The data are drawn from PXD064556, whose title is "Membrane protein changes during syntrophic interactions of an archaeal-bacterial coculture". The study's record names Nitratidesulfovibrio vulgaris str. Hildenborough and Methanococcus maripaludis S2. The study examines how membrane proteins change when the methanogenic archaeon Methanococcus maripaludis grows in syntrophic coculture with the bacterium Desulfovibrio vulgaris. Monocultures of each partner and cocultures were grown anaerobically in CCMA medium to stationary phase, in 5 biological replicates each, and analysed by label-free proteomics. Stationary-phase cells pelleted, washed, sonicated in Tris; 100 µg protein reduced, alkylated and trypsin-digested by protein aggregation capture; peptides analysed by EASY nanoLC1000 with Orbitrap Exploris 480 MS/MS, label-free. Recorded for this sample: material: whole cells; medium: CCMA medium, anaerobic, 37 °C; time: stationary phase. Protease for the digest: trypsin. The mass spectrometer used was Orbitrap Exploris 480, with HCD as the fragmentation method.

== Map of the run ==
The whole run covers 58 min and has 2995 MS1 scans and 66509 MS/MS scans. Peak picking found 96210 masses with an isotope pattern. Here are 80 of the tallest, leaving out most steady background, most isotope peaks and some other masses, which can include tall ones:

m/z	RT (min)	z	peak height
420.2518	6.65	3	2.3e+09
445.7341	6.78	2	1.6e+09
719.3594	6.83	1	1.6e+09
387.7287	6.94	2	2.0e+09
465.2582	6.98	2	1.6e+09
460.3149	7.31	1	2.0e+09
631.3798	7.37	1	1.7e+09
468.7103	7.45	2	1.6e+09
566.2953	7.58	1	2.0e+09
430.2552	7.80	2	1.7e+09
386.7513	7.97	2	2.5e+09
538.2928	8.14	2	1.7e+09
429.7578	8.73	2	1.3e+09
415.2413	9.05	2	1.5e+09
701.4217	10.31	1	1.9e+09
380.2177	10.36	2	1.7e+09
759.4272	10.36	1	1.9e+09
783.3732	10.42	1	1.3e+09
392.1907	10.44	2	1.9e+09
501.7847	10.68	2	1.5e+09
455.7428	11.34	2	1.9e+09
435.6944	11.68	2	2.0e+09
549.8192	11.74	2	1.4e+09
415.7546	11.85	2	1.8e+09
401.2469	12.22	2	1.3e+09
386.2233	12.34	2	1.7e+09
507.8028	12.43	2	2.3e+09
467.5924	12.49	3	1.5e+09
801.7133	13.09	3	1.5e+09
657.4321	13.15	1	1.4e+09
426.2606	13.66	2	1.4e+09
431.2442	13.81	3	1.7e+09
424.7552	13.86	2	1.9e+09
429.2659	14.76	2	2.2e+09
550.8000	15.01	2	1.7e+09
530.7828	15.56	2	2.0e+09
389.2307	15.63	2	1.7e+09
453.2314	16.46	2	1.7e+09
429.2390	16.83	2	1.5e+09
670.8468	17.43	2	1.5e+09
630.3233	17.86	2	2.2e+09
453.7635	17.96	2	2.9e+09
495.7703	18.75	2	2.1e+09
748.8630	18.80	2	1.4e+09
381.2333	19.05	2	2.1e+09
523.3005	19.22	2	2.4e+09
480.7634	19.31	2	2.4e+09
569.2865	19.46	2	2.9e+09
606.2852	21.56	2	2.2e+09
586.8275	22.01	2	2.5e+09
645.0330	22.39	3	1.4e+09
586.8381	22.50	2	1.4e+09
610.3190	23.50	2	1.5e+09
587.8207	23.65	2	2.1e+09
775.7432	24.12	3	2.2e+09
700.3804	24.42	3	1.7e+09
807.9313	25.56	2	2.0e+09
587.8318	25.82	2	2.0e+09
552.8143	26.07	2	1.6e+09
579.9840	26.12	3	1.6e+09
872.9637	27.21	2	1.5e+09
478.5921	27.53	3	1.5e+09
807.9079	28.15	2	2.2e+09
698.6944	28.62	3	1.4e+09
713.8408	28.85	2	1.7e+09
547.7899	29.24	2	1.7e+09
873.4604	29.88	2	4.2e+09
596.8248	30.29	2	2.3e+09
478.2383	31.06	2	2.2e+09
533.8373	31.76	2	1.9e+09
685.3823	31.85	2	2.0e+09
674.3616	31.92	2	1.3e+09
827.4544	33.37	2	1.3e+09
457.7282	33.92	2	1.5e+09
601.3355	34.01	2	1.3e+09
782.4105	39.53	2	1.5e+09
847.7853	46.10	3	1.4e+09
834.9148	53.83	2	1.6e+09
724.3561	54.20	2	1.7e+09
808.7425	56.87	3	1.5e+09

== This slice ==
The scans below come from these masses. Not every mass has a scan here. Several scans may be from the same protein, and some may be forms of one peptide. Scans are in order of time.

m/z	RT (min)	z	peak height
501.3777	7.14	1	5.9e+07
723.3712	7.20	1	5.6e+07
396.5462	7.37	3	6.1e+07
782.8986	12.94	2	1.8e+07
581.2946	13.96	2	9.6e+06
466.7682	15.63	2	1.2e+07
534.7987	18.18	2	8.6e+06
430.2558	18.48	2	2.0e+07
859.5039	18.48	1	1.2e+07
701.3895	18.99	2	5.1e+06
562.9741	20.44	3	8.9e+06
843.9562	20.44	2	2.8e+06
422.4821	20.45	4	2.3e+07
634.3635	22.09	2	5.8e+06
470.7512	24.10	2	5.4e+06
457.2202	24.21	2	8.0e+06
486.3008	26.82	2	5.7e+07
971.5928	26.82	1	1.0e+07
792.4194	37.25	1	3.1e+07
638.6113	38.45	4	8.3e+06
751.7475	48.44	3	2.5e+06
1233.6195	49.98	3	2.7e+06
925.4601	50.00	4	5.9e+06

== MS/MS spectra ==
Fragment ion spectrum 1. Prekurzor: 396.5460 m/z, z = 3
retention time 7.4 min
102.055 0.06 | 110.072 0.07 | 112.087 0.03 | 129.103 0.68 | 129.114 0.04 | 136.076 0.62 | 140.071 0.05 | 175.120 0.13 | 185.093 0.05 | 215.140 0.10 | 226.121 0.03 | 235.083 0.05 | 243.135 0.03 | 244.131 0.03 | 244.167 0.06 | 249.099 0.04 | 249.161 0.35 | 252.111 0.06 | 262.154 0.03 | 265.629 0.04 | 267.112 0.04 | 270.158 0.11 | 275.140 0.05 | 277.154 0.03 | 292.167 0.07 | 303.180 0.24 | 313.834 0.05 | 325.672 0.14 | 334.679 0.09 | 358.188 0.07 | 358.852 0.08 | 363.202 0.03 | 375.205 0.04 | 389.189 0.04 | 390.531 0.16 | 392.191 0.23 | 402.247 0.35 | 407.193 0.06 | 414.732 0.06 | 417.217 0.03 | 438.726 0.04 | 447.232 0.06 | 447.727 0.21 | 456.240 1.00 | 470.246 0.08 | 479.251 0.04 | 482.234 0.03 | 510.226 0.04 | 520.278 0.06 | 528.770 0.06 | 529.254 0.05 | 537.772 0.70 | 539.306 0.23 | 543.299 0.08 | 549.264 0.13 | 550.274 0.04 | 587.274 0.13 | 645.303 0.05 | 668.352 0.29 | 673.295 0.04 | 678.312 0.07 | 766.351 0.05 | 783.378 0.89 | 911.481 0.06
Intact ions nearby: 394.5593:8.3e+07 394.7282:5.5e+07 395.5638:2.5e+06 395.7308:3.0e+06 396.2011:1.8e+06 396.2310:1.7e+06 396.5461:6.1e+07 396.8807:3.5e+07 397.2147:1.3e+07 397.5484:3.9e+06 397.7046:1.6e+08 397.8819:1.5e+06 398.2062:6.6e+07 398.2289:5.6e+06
Interpreted peaks:
mz,ion
102.055,Imm-E
110.072,Imm-H
112.087,Imm-R-17
129.114,Imm-R
136.076,Imm-Y
175.120,y1
244.131,internal KD
249.099,internal EH-18
249.161,a2
267.112,internal EH
270.158,y4^2
277.154,b2
292.167,internal YK
303.180,y2
325.672,y5-18^2
334.679,y5^2
358.852,y8^3
392.191,y6^2
402.247,y3
407.193,internal YKD
447.232,y7-18^2
447.727,y7-17^2
456.240,y7^2
520.278,b4
528.770,y8-18^2
529.254,y8-17^2
537.772,y8^2
539.306,y4
668.352,y5
766.351,y6-17
783.378,y6
911.481,y7
Candidate: LYKDEHVQR - 99%
From: Citramalate synthase (DVU_1914, Q72AS7, Nitratidesulfovibrio vulgaris)

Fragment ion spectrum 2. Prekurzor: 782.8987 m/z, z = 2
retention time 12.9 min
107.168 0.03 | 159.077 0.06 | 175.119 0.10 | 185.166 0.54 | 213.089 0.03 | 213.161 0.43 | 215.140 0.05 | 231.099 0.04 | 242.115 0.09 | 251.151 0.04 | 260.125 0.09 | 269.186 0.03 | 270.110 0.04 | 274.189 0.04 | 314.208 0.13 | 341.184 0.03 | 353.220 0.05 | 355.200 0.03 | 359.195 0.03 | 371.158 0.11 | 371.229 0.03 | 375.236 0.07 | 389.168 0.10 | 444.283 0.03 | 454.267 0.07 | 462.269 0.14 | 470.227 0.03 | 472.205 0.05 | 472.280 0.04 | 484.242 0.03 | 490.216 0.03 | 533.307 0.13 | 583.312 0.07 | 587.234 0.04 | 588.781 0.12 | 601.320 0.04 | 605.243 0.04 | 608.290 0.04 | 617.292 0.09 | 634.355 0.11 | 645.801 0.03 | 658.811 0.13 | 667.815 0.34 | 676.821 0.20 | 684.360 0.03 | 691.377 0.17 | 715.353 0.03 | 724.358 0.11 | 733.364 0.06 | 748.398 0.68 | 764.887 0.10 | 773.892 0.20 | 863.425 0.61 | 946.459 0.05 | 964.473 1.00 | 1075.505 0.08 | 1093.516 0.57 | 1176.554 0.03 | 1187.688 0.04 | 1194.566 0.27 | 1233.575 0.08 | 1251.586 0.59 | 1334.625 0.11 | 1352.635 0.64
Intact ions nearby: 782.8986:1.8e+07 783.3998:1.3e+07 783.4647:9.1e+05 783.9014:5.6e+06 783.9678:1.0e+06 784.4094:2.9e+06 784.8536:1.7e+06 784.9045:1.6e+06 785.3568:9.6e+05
Interpreted peaks:
mz,ion
159.077,internal TG
175.119,y1
185.166,a2
213.089,internal TE-18
213.161,b2
215.140,internal LT
231.099,internal TE
242.115,internal TGT-18
260.125,internal TGT
274.189,y2
314.208,b3
353.220,b4-18
359.195,internal ASTV
371.229,b4
375.236,y3
389.168,internal TGTE
444.283,a5
454.267,b5-18
462.269,y4
472.280,b5
533.307,y5
583.312,b6-18
588.781,y12-18^2
601.320,b6
617.292,y13-18^2
634.355,y6
667.815,y14-18^2
676.821,y14^2
684.360,b7-18
691.377,y7
724.358,y15-18^2
733.364,y15^2
748.398,y8
773.892,precursor-18^2
863.425,y9
946.459,y10-18
964.473,y10
1075.505,y11-18
1093.516,y11
1176.554,y12-18
1194.566,y12
1233.575,y13-18
1251.586,y13
1334.625,y14-18
1352.635,y14
Candidate: VLTGTETDGGTASTVR - 99%
From: Citramalate synthase (DVU_1914, Q72AS7, Nitratidesulfovibrio vulgaris)

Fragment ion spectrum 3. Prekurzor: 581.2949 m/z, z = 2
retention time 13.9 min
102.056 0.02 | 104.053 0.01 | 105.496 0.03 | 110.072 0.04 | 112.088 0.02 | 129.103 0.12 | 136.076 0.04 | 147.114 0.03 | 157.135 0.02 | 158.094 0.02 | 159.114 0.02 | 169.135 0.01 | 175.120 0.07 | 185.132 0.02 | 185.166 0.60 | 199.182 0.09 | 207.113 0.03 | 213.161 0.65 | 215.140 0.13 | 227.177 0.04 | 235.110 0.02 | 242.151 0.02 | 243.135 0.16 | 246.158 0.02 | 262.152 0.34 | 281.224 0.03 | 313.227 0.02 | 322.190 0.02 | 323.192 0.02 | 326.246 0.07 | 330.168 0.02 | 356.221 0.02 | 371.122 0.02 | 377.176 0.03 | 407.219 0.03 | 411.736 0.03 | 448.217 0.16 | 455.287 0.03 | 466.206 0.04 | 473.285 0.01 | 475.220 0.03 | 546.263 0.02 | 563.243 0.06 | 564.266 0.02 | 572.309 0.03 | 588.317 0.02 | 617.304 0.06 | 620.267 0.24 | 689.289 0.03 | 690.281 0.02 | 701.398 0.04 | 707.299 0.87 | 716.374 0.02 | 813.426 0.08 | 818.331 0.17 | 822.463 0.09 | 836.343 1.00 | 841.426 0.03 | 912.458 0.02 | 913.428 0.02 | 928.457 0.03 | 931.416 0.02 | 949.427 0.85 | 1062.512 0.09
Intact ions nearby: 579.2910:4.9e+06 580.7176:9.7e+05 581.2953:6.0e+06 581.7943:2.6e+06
Interpreted peaks:
mz,ion
102.056,Imm-E
112.088,Imm-R-17
158.094,y1-17
175.120,y1
185.166,a2
199.182,internal LI-28
213.161,b2
215.140,internal IE-28
227.177,internal LI
243.135,internal IE
262.152,y2
326.246,b3
330.168,internal IES
356.221,internal LIE
377.176,y3
448.217,y4
455.287,b4
475.220,y9^2
563.243,y5
620.267,y6
689.289,y7-18
707.299,y7
818.331,y8-18
836.343,y8
931.416,y9-18
949.427,y9
1062.512,y10
Candidate: VLIESGDADSR - 99%
From: Citramalate synthase (DVU_1914, Q72AS7, Nitratidesulfovibrio vulgaris)
Apparently also in the isolation window: AYDPVAADNAR/2 at m/z 581.78, with b2 235.110, y2 246.158, y5 546.263, y6 617.304, y7 716.374, y8 813.426, y9 928.457

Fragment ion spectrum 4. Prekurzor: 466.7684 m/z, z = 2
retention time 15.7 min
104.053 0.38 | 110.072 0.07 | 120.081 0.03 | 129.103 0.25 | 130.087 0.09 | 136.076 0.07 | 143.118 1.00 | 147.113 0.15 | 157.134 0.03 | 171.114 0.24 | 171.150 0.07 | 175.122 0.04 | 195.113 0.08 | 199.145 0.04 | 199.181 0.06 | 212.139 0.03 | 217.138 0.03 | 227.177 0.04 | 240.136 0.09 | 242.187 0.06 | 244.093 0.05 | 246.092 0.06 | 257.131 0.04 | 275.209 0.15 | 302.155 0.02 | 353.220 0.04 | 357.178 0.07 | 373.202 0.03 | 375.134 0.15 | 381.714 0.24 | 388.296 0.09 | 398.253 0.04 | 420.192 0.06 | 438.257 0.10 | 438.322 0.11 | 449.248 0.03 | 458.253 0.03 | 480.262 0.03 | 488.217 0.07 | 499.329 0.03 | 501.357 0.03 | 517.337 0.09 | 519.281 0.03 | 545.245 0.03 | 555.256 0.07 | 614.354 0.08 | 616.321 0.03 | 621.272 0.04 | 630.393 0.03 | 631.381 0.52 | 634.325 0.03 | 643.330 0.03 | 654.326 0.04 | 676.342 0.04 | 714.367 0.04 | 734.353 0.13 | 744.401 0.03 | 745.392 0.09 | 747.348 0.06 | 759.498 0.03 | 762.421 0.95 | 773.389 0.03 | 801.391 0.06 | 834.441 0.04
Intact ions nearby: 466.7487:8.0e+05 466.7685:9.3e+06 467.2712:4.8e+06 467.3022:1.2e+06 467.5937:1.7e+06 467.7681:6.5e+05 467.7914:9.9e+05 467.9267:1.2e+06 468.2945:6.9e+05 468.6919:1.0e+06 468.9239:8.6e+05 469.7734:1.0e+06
Interpreted peaks:
mz,ion
104.053,Imm-M
129.103,y1-18
130.087,y1-17
143.118,a2
147.113,y1
171.114,b2
242.187,internal LK
244.093,internal NE
246.092,internal MN
275.209,y2
302.155,b3
357.178,internal NEL
373.202,y6-17^2
375.134,internal MNE
381.714,y6^2
388.296,y3
438.257,y7^2
458.253,precursor-17^2
488.217,internal LMNE
499.329,y4-18
517.337,y4
545.245,b5
614.354,y5-17
631.381,y5
745.392,y6-17
762.421,y6
Candidate: GLMNELKK - 99%
From: Citramalate synthase (DVU_1914, Q72AS7, Nitratidesulfovibrio vulgaris)

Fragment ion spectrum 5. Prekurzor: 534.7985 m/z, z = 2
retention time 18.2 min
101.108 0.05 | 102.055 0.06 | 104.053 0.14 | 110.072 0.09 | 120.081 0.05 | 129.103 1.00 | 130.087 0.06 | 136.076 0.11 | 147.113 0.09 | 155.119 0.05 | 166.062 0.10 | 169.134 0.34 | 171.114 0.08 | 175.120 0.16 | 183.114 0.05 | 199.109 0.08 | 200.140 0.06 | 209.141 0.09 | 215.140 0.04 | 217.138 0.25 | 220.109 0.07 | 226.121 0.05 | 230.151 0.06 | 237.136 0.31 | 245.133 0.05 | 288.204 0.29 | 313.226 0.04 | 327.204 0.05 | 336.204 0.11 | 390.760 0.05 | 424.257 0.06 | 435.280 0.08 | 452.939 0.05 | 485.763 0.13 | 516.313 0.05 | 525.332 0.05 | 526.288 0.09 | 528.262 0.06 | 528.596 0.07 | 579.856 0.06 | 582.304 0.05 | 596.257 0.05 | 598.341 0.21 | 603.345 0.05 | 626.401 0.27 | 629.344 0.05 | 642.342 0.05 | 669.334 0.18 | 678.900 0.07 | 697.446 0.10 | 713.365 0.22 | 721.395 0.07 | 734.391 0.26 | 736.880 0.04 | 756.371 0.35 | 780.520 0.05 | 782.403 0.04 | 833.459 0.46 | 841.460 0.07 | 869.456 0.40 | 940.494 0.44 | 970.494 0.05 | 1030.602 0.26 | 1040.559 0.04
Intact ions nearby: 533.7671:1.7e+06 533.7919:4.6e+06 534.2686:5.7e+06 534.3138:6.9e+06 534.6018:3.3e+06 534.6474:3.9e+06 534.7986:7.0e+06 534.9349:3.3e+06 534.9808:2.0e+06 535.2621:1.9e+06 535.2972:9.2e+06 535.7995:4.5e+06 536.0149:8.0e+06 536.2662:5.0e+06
Interpreted peaks:
mz,ion
101.108,a1
120.081,Imm-F
136.076,Imm-Y
175.120,y1
183.114,b2-17
200.140,b2
313.226,b3
526.288,precursor-17^2
582.304,y4
669.334,y5
756.371,y6
869.456,y7
940.494,y8
Candidate: KALSSFYPR - 99%
From: Citramalate synthase (DVU_1914, Q72AS7, Nitratidesulfovibrio vulgaris)
Apparently also in the isolation window: EGMDKAQKDYFLR/3 at m/z 534.27, with y2 288.204, y4 598.341, y5 713.365, y6 841.460, y8 1040.559

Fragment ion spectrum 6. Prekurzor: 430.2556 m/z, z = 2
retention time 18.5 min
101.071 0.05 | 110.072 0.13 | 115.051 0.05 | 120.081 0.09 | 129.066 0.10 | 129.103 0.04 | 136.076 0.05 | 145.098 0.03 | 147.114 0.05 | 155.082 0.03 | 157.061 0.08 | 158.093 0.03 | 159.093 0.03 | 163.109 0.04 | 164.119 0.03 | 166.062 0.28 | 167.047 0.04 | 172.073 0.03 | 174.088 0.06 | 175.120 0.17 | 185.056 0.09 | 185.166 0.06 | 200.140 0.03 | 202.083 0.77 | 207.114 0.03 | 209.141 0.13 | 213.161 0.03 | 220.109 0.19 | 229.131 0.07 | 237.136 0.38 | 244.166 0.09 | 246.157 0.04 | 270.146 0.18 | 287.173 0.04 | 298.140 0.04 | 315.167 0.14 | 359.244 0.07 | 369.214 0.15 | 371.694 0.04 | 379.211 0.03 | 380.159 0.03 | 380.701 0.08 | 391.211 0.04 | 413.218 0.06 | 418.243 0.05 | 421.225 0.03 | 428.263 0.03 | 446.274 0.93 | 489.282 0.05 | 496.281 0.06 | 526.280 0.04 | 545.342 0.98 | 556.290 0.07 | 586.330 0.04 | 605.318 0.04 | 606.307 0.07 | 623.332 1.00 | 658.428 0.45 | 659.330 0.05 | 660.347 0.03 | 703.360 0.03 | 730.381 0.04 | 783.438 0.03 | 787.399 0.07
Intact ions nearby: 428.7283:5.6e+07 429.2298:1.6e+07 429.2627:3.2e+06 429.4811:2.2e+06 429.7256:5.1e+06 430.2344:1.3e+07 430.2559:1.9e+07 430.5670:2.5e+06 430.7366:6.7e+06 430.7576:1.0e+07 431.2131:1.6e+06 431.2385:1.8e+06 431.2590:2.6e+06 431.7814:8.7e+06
Interpreted peaks:
mz,ion
158.093,y1-17
174.088,a2
175.120,y1
185.056,b2-17
185.166,internal IV-28
202.083,b2
213.161,internal IV
229.131,y2-17
246.157,y2
287.173,a3
298.140,b3-17
315.167,b3
359.244,y3
428.263,y4-18
446.274,y4
545.342,y5
658.428,y6
Candidate: SNIVSLAR - 99%
From: Citramalate synthase (DVU_1914, Q72AS7, Nitratidesulfovibrio vulgaris)

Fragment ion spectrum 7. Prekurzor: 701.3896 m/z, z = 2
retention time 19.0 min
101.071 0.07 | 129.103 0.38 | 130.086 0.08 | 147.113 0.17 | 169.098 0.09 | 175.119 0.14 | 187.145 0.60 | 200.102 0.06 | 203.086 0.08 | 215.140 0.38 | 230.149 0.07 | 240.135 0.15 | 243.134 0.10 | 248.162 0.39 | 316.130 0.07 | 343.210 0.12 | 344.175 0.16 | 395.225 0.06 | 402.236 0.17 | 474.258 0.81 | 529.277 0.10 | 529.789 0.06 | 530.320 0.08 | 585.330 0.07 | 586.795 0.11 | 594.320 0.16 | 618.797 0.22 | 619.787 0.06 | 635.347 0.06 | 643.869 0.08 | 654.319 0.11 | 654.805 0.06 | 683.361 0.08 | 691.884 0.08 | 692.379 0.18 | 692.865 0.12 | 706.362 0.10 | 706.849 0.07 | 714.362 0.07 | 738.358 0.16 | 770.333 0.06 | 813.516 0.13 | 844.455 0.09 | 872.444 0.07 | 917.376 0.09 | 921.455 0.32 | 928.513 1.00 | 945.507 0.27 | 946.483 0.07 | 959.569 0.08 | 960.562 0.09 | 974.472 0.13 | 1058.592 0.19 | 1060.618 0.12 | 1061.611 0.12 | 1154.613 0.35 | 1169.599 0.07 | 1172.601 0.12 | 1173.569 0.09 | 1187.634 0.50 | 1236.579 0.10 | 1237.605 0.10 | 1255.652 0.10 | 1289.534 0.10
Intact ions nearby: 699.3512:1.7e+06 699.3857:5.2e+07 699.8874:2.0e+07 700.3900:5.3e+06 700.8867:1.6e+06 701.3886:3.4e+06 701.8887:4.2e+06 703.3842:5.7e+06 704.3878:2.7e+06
Interpreted peaks:
mz,ion
129.103,y1-18
130.086,y1-17
147.113,y1
187.145,a2
215.140,b2
230.149,y2-18
243.134,internal IE
248.162,y2
474.258,y4
594.320,y10^2
692.379,precursor-18^2
692.865,precursor-17^2
844.455,y7
928.513,b8
945.507,y8
1058.592,y9
1154.613,b10
1187.634,y10
1255.652,b11
Candidate: TIELTVRDPETK - 99%
From: Uncharacterized protein (DVU_0575, Q72EK3, Nitratidesulfovibrio vulgaris)

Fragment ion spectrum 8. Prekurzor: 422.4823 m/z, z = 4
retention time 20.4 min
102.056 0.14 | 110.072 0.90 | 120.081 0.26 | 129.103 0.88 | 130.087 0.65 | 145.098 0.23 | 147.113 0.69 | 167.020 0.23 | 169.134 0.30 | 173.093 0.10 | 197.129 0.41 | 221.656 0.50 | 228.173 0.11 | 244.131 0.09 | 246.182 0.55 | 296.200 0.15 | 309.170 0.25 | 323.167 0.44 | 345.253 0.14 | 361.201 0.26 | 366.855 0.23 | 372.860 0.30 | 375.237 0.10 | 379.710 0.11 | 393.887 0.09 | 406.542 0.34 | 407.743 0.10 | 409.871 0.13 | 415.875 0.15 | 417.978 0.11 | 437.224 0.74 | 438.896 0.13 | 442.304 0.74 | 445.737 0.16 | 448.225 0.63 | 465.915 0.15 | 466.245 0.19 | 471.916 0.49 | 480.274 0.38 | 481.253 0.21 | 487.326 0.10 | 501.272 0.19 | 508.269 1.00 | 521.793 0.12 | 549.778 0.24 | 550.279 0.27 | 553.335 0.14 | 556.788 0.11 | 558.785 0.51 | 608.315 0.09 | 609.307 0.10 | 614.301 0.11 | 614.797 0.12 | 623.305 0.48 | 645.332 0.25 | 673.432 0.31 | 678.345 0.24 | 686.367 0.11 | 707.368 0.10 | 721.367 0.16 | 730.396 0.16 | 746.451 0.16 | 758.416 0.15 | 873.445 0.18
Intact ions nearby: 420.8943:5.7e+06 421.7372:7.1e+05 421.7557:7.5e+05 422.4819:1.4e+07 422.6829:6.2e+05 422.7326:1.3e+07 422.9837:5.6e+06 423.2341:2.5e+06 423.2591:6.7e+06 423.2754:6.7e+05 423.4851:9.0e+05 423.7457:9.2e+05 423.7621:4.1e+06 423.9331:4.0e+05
Interpreted peaks:
mz,ion
102.056,Imm-E
110.072,Imm-H
120.081,Imm-F
129.103,y1-18
130.087,y1-17
147.113,y1
169.134,internal PV-28
197.129,internal PV
221.656,y4^2
228.173,y2-18
244.131,internal DK
246.182,y2
296.200,internal PVV
323.167,b5^2
345.253,y3
361.201,b3
372.860,b9^3
379.710,b6^2
393.887,y10^3
407.743,y7^2
415.875,b10^3
417.978,precursor-18^4
437.224,b7^2
442.304,y4
448.225,b11^3
480.274,a4
481.253,b12^3
501.272,b8^2
508.269,b4
521.793,y9^2
549.778,b9-18^2
550.279,b9-17^2
553.335,y5-18
558.785,b9^2
614.301,b10-18^2
614.797,b10-17^2
623.305,b10^2
645.332,b5
686.367,y6
721.367,b12^2
758.416,b6
873.445,b7
Candidate: RFGFHLDKDEPVVK - 99%
From: Citramalate synthase (DVU_1914, Q72AS7, Nitratidesulfovibrio vulgaris)

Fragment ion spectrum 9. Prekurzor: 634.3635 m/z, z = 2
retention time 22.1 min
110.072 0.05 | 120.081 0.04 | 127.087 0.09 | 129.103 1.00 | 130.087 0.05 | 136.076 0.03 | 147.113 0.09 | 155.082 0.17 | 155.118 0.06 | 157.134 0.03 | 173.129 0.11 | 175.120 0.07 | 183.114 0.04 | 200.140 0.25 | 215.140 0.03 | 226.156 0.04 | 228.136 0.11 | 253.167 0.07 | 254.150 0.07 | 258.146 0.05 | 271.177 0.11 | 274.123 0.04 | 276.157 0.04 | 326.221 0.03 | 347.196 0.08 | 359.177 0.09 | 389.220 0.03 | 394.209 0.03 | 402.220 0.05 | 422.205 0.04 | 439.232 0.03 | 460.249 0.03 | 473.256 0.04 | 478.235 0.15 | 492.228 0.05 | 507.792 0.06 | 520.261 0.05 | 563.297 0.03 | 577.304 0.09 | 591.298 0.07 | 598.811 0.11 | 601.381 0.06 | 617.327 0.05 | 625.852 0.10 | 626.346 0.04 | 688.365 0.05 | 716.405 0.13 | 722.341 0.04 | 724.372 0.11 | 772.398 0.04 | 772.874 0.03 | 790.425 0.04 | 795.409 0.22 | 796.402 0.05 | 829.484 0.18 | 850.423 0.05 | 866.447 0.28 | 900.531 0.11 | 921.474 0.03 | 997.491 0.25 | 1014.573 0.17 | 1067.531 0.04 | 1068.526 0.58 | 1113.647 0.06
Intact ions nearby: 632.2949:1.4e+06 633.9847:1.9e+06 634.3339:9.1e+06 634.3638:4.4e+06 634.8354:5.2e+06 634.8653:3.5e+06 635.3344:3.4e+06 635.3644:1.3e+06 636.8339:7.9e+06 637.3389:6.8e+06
Interpreted peaks:
mz,ion
127.087,a2
129.103,y1-18
130.087,y1-17
147.113,y1
155.082,b2
226.156,a3
254.150,b3
422.205,b5-17
439.232,b5
507.792,y9^2
601.381,y5
625.852,precursor-17^2
716.405,y6
829.484,y7
900.531,y8
1014.573,y9
1113.647,y10
Candidate: GPVNALDNALRK - 99%
From: Citramalate synthase (DVU_1914, Q72AS7, Nitratidesulfovibrio vulgaris)
Apparently also in the isolation window: AKAMAAFVMAEK/2 at m/z 634.33, with b2 200.140, b3 271.177, y2 276.157, y3 347.196, b4 402.220, b5 473.256, y4 478.235, y5 577.304, y6 724.372, y7 795.409, y8 866.447, b9 921.474, y9 997.491, y10 1068.526

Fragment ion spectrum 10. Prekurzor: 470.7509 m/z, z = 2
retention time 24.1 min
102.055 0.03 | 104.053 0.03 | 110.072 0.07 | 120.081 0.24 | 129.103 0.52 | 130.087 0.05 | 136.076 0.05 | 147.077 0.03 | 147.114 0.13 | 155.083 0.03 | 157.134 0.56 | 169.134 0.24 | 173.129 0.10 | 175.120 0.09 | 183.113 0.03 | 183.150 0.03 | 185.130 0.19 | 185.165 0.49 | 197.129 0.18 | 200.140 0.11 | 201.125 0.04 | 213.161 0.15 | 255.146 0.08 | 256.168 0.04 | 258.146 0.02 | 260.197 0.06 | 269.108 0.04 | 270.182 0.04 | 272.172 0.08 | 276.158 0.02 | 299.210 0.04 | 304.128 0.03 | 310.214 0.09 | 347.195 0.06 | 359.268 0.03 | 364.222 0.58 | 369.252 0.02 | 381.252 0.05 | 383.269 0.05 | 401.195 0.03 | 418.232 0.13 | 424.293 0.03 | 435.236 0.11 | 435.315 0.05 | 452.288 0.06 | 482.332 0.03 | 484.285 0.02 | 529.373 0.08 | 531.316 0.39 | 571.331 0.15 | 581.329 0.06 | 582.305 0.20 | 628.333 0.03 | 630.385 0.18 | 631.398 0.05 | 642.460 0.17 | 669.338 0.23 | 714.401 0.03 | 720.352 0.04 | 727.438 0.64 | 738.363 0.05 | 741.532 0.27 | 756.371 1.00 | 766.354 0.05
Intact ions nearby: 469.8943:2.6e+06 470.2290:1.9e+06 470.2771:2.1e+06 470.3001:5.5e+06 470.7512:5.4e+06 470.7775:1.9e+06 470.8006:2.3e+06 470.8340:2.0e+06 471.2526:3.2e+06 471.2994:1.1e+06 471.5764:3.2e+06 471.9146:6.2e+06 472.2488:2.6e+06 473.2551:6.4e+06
Relative to scan 5, the neutral mass is about 128.10 Da lighter. The peaks in common include scan 5's y1, y4 and y6. Shifted by that mass: that scan's b3 to 185.130 (b2 here).
Interpreted peaks:
mz,ion
120.081,Imm-F
136.076,Imm-Y
157.134,a2
175.120,y1
185.130,b2
255.146,y2-17
272.172,y2
435.236,y3
582.305,y4
738.363,y6-18
756.371,y6
Candidate: ALSSFYPR - 99%
From: Citramalate synthase (DVU_1914, Q72AS7, Nitratidesulfovibrio vulgaris)
Apparently also in the isolation window: VLPVLAAEK/2 at m/z 470.30, with y1 147.114, b2 213.161, y2 276.158, b3 310.214, y3 347.195, y4 418.232, y5 531.316, y6 630.385, y7 727.438

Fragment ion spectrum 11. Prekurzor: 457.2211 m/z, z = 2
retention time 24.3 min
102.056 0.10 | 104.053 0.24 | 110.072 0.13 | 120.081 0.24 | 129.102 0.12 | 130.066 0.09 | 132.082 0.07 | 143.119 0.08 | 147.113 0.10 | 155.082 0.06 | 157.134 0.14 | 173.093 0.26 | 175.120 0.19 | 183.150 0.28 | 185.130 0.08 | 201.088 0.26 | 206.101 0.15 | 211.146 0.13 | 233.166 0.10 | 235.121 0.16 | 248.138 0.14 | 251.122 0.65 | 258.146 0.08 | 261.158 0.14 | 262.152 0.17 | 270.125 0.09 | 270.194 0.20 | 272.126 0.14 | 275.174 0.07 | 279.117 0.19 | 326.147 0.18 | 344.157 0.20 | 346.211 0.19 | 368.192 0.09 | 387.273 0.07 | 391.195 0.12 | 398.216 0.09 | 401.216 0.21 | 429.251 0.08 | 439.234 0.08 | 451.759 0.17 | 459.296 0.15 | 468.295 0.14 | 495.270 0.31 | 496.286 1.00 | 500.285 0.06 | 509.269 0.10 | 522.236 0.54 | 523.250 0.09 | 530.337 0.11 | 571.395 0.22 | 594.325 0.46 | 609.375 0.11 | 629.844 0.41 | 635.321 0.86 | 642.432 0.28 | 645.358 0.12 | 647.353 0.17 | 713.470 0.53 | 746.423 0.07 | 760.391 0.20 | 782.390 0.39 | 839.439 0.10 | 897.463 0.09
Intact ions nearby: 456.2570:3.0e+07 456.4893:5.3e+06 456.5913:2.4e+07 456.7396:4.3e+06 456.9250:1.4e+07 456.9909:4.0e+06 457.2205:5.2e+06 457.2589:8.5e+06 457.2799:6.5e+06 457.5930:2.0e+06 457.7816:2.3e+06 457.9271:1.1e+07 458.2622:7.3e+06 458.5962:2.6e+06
Interpreted peaks:
mz,ion
102.056,Imm-E
104.053,Imm-M
120.081,Imm-F
175.120,y1
251.122,a2
262.152,y2
279.117,b2
391.195,y3
522.236,y4
635.321,y5
782.390,y6
Candidate: MFIMESR - 99%
From: Uncharacterized protein (DVU_0575, Q72EK3, Nitratidesulfovibrio vulgaris)
Apparently also in the isolation window: RLPEIDDALAQK/3 at m/z 456.92, with y1 147.113, b2 270.194, y2 275.174, y3 346.211, y4 459.296, b4 496.286, b5 609.375, y6 645.358, y7 760.391

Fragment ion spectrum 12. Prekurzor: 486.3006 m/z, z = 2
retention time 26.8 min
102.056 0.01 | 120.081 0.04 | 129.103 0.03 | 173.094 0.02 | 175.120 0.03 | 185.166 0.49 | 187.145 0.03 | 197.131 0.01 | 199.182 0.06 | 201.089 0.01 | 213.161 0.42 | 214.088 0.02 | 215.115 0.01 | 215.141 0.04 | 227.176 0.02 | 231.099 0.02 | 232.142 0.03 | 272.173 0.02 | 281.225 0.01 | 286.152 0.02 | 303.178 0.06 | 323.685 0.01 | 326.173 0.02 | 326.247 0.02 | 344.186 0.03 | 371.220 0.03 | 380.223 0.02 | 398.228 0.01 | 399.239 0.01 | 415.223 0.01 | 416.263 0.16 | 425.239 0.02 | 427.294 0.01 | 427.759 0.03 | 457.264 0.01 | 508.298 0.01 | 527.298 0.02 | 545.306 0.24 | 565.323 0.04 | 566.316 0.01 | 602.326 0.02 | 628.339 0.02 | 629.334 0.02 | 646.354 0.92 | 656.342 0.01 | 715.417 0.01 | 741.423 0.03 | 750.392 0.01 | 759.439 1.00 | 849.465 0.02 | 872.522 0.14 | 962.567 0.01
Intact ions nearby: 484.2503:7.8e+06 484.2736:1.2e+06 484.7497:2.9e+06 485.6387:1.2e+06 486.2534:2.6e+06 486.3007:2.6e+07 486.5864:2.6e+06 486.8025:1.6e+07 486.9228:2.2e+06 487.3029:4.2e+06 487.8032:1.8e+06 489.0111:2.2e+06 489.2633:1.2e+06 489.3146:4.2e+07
Interpreted peaks:
mz,ion
102.056,Imm-E
175.120,y1
185.166,a2
187.145,internal IT-28
197.131,internal IT-18
199.182,internal LI-28
213.161,b2
215.115,y2-17
215.141,internal IT
227.176,internal LI
231.099,internal TE
232.142,y2
286.152,y3-17
303.178,y3
323.685,y6^2
326.173,internal ITE-18
326.247,b3
344.186,internal ITE
371.220,y7-18^2
380.223,y7^2
399.239,y4-17
415.223,internal TELA
416.263,y4
427.294,b4
427.759,y8-18^2
457.264,internal LITE
527.298,y5-18
545.306,y5
628.339,y6-18
629.334,y6-17
646.354,y6
741.423,y7-18
759.439,y7
872.522,y8
Candidate: VLITELAGR - 99%
From: Citramalate synthase (DVU_1914, Q72AS7, Nitratidesulfovibrio vulgaris)

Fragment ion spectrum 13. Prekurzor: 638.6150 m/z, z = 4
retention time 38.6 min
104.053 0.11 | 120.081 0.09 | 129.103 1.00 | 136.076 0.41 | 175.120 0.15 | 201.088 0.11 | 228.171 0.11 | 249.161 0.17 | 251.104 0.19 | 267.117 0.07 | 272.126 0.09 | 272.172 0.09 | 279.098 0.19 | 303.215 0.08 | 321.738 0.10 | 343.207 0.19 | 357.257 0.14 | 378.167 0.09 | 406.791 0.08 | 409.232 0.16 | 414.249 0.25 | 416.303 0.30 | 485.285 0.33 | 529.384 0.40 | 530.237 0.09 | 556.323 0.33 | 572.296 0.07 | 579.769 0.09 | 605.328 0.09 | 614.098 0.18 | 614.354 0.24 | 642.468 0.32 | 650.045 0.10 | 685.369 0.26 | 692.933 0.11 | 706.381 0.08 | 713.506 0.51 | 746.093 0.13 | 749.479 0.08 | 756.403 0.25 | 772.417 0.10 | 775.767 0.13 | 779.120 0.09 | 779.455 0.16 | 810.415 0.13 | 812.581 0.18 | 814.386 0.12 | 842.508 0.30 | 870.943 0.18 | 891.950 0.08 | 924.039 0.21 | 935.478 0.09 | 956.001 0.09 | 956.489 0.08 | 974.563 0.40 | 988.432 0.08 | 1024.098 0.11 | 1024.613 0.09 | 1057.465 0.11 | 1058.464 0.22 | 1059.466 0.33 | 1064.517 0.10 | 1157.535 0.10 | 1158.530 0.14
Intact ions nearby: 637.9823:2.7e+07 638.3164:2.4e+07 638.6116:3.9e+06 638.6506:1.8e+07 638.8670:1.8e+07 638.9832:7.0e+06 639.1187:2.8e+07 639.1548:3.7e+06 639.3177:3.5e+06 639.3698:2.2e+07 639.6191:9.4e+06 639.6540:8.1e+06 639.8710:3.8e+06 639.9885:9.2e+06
Interpreted peaks:
mz,ion
129.103,y1-18
136.076,Imm-Y
303.215,y2
321.738,y5^2
416.303,y3
529.384,y4
642.468,y5
Candidate: K(ac)KASLGYDYAAAEASVELLLLRK - 30%; else KK(ac)ASLGYDYAAAEASVELLLLRK - 20%
From: Citramalate synthase (DVU_1914, Q72AS7, Nitratidesulfovibrio vulgaris), if the peptide is right
Apparently also in the isolation window: MYADRFMAAVAEAAAAPR/3 at m/z 637.98, with y1 175.120, y2 272.172, y4 414.249, y5 485.285, y6 556.323, y7 685.369, y8 756.403, b9 1057.465

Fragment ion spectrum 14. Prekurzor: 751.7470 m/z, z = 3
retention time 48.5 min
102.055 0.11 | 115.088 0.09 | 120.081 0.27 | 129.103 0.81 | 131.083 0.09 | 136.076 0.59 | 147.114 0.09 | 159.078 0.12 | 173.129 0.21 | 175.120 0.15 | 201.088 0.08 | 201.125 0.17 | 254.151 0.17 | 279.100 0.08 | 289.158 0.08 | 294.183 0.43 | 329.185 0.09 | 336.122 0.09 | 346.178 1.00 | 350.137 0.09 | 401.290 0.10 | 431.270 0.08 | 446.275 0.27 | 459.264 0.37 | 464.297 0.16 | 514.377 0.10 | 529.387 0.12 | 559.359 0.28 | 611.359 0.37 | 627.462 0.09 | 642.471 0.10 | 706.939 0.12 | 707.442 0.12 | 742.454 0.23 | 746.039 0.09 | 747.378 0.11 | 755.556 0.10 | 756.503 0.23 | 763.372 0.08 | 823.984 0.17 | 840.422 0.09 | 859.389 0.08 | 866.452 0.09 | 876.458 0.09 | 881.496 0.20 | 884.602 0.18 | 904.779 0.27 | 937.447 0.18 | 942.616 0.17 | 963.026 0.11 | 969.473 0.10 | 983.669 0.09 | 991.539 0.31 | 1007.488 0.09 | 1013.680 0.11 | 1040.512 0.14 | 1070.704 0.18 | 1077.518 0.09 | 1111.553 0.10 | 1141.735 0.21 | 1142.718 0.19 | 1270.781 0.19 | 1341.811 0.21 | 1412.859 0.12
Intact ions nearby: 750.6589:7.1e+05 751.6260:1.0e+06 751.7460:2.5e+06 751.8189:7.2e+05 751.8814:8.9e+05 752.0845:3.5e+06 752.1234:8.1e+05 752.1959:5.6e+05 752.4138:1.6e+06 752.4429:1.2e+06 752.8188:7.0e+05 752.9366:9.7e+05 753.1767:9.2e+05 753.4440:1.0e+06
Interpreted peaks:
mz,ion
102.055,Imm-E
129.103,y1-18
131.083,a2
136.076,Imm-Y
147.114,y1
159.078,b2
254.151,b3-18
329.185,b4
336.122,internal GYD
350.137,internal DYA
529.387,y4
642.471,y5
706.939,y13^2
707.442,y13^2 13C
742.454,y14^2
755.556,y6
823.984,y15^2
881.496,y16^2
884.602,y7
963.026,y17^2
983.669,y8
991.539,y18^2
1070.704,y9
1141.735,y10
1270.781,y11
1341.811,y12
1412.859,y13
Candidate: ASLGYDYAAAEASVELLLLRK - 99%
From: Citramalate synthase (DVU_1914, Q72AS7, Nitratidesulfovibrio vulgaris)

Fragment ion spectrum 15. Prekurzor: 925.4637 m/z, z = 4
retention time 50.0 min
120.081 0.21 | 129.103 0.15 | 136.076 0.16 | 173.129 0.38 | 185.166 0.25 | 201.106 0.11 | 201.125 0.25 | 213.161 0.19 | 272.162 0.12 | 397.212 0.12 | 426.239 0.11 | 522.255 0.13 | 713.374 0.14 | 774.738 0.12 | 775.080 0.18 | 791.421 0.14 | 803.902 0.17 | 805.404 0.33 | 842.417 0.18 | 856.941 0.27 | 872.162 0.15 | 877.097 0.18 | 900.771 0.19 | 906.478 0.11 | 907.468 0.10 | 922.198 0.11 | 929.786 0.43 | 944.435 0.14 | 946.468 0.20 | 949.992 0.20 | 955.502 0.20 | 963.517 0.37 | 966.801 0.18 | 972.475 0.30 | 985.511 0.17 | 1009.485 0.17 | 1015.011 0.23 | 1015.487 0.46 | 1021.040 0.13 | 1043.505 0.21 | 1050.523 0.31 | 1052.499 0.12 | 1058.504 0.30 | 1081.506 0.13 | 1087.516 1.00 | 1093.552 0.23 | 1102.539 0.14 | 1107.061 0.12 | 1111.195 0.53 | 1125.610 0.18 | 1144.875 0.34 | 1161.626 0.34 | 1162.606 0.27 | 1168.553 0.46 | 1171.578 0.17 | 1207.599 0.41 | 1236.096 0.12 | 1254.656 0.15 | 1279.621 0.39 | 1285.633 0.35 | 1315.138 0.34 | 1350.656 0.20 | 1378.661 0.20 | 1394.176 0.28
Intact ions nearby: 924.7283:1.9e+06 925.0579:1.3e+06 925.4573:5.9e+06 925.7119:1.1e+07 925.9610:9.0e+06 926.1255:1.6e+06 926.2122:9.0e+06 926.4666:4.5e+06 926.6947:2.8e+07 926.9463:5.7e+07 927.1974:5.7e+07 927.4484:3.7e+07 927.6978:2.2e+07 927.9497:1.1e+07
Interpreted peaks:
mz,ion
185.166,a2
213.161,b2
522.255,b9^2
713.374,y7
791.421,y15^2
805.404,y23^3
842.417,y8
856.941,y16^2
906.478,y17^2
944.435,b17^2
949.992,y18^2
955.502,y9
985.511,y19^2
1043.505,b9
1093.552,y21^2
1125.610,y11
1207.599,y23^2
1254.656,y12
1285.633,b11
Candidate: VLESKQENDLEPMSEASVMVEVEGIIEHTAATGR - 90%
From: Citramalate synthase (DVU_1914, Q72AS7, Nitratidesulfovibrio vulgaris)

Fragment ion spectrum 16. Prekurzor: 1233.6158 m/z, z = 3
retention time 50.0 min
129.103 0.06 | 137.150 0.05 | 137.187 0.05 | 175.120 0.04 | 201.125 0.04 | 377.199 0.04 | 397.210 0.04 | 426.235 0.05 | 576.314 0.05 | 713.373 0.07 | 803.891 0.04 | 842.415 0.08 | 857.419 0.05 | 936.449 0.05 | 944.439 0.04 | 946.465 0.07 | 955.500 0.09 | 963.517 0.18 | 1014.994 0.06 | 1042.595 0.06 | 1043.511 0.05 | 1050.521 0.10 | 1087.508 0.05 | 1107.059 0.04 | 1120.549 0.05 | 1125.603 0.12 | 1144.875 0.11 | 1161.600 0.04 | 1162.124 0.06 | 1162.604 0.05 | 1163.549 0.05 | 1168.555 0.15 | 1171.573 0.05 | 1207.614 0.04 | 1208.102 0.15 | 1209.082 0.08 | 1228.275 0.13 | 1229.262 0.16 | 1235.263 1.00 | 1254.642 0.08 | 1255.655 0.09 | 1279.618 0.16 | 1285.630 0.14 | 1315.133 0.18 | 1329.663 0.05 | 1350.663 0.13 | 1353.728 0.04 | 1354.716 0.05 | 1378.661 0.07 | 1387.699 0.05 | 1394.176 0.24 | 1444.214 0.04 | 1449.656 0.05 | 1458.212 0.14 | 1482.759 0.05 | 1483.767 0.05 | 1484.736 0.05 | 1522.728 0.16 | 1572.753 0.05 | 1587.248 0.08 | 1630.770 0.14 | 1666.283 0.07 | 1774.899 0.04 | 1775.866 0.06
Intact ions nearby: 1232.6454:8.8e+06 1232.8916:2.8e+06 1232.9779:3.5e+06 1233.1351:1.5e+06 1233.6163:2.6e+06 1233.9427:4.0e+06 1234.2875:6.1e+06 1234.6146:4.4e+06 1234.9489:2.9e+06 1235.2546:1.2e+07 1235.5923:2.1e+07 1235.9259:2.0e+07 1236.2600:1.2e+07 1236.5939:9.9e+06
Same neutral mass as scan 15, at another charge and at about the same time. The peaks in common include that scan's b9, b11, b17^2, y7, y8, y9, y11 and y12.
Interpreted peaks:
mz,ion
175.120,y1
576.314,y6
713.373,y7
842.415,y8
944.439,b17^2
955.500,y9
1043.511,b9
1125.603,y11
1254.642,y12
1255.655,y12 13C
1285.630,b11
1353.728,y13
1482.759,y14
1483.767,y14 13C
1484.736,b27-18^2
Candidate: VLESKQENDLEPMSEASVMVEVEGIIEHTAATGR - 90%
From: Citramalate synthase (DVU_1914, Q72AS7, Nitratidesulfovibrio vulgaris)

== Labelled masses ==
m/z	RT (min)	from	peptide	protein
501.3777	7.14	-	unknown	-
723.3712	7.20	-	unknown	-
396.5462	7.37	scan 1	LYKDEHVQR	Citramalate synthase (Q72AS7)
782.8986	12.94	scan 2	VLTGTETDGGTASTVR	Citramalate synthase (Q72AS7)
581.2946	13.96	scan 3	VLIESGDADSR	Citramalate synthase (Q72AS7)
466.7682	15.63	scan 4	GLMNELKK	Citramalate synthase (Q72AS7)
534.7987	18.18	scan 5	KALSSFYPR	Citramalate synthase (Q72AS7)
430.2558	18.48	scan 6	SNIVSLAR	Citramalate synthase (Q72AS7)
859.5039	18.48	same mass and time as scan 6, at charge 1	SNIVSLAR	Citramalate synthase (Q72AS7)
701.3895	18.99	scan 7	TIELTVRDPETK	Uncharacterized protein (Q72EK3)
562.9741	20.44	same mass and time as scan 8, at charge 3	RFGFHLDKDEPVVK	Citramalate synthase (Q72AS7)
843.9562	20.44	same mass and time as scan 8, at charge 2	RFGFHLDKDEPVVK	Citramalate synthase (Q72AS7)
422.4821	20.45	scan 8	RFGFHLDKDEPVVK	Citramalate synthase (Q72AS7)
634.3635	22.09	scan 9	GPVNALDNALRK	Citramalate synthase (Q72AS7)
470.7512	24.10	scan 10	ALSSFYPR	Citramalate synthase (Q72AS7)
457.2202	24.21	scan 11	MFIMESR	Uncharacterized protein (Q72EK3)
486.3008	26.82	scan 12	VLITELAGR	Citramalate synthase (Q72AS7)
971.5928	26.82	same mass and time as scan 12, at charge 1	VLITELAGR	Citramalate synthase (Q72AS7)
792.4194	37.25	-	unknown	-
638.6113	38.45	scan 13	K(ac)KASLGYDYAAAEASVELLLLRK (only a guess)	Citramalate synthase (Q72AS7), if the peptide is right
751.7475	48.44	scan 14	ASLGYDYAAAEASVELLLLRK	Citramalate synthase (Q72AS7)
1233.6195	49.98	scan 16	VLESKQENDLEPMSEASVMVEVEGIIEHTAATGR	Citramalate synthase (Q72AS7)
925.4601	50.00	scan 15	VLESKQENDLEPMSEASVMVEVEGIIEHTAATGR	Citramalate synthase (Q72AS7)

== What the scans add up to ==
- Scans 1, 2, 3, 4, 5, 6, 8, 9, 10, 12, 14, 15 and 16: 12 peptides of Citramalate synthase (DVU_1914, Q72AS7, Nitratidesulfovibrio vulgaris). These scans cover residues 331-369, 371-391, 408-461, 474-500 and 526-534 of its 538 residues. Scan 13 may belong here too.
- Scans 7 and 11: 2 peptides of Uncharacterized protein (DVU_0575, Q72EK3, Nitratidesulfovibrio vulgaris). These scans cover residues 72-83 and 87-93 of its 93 residues.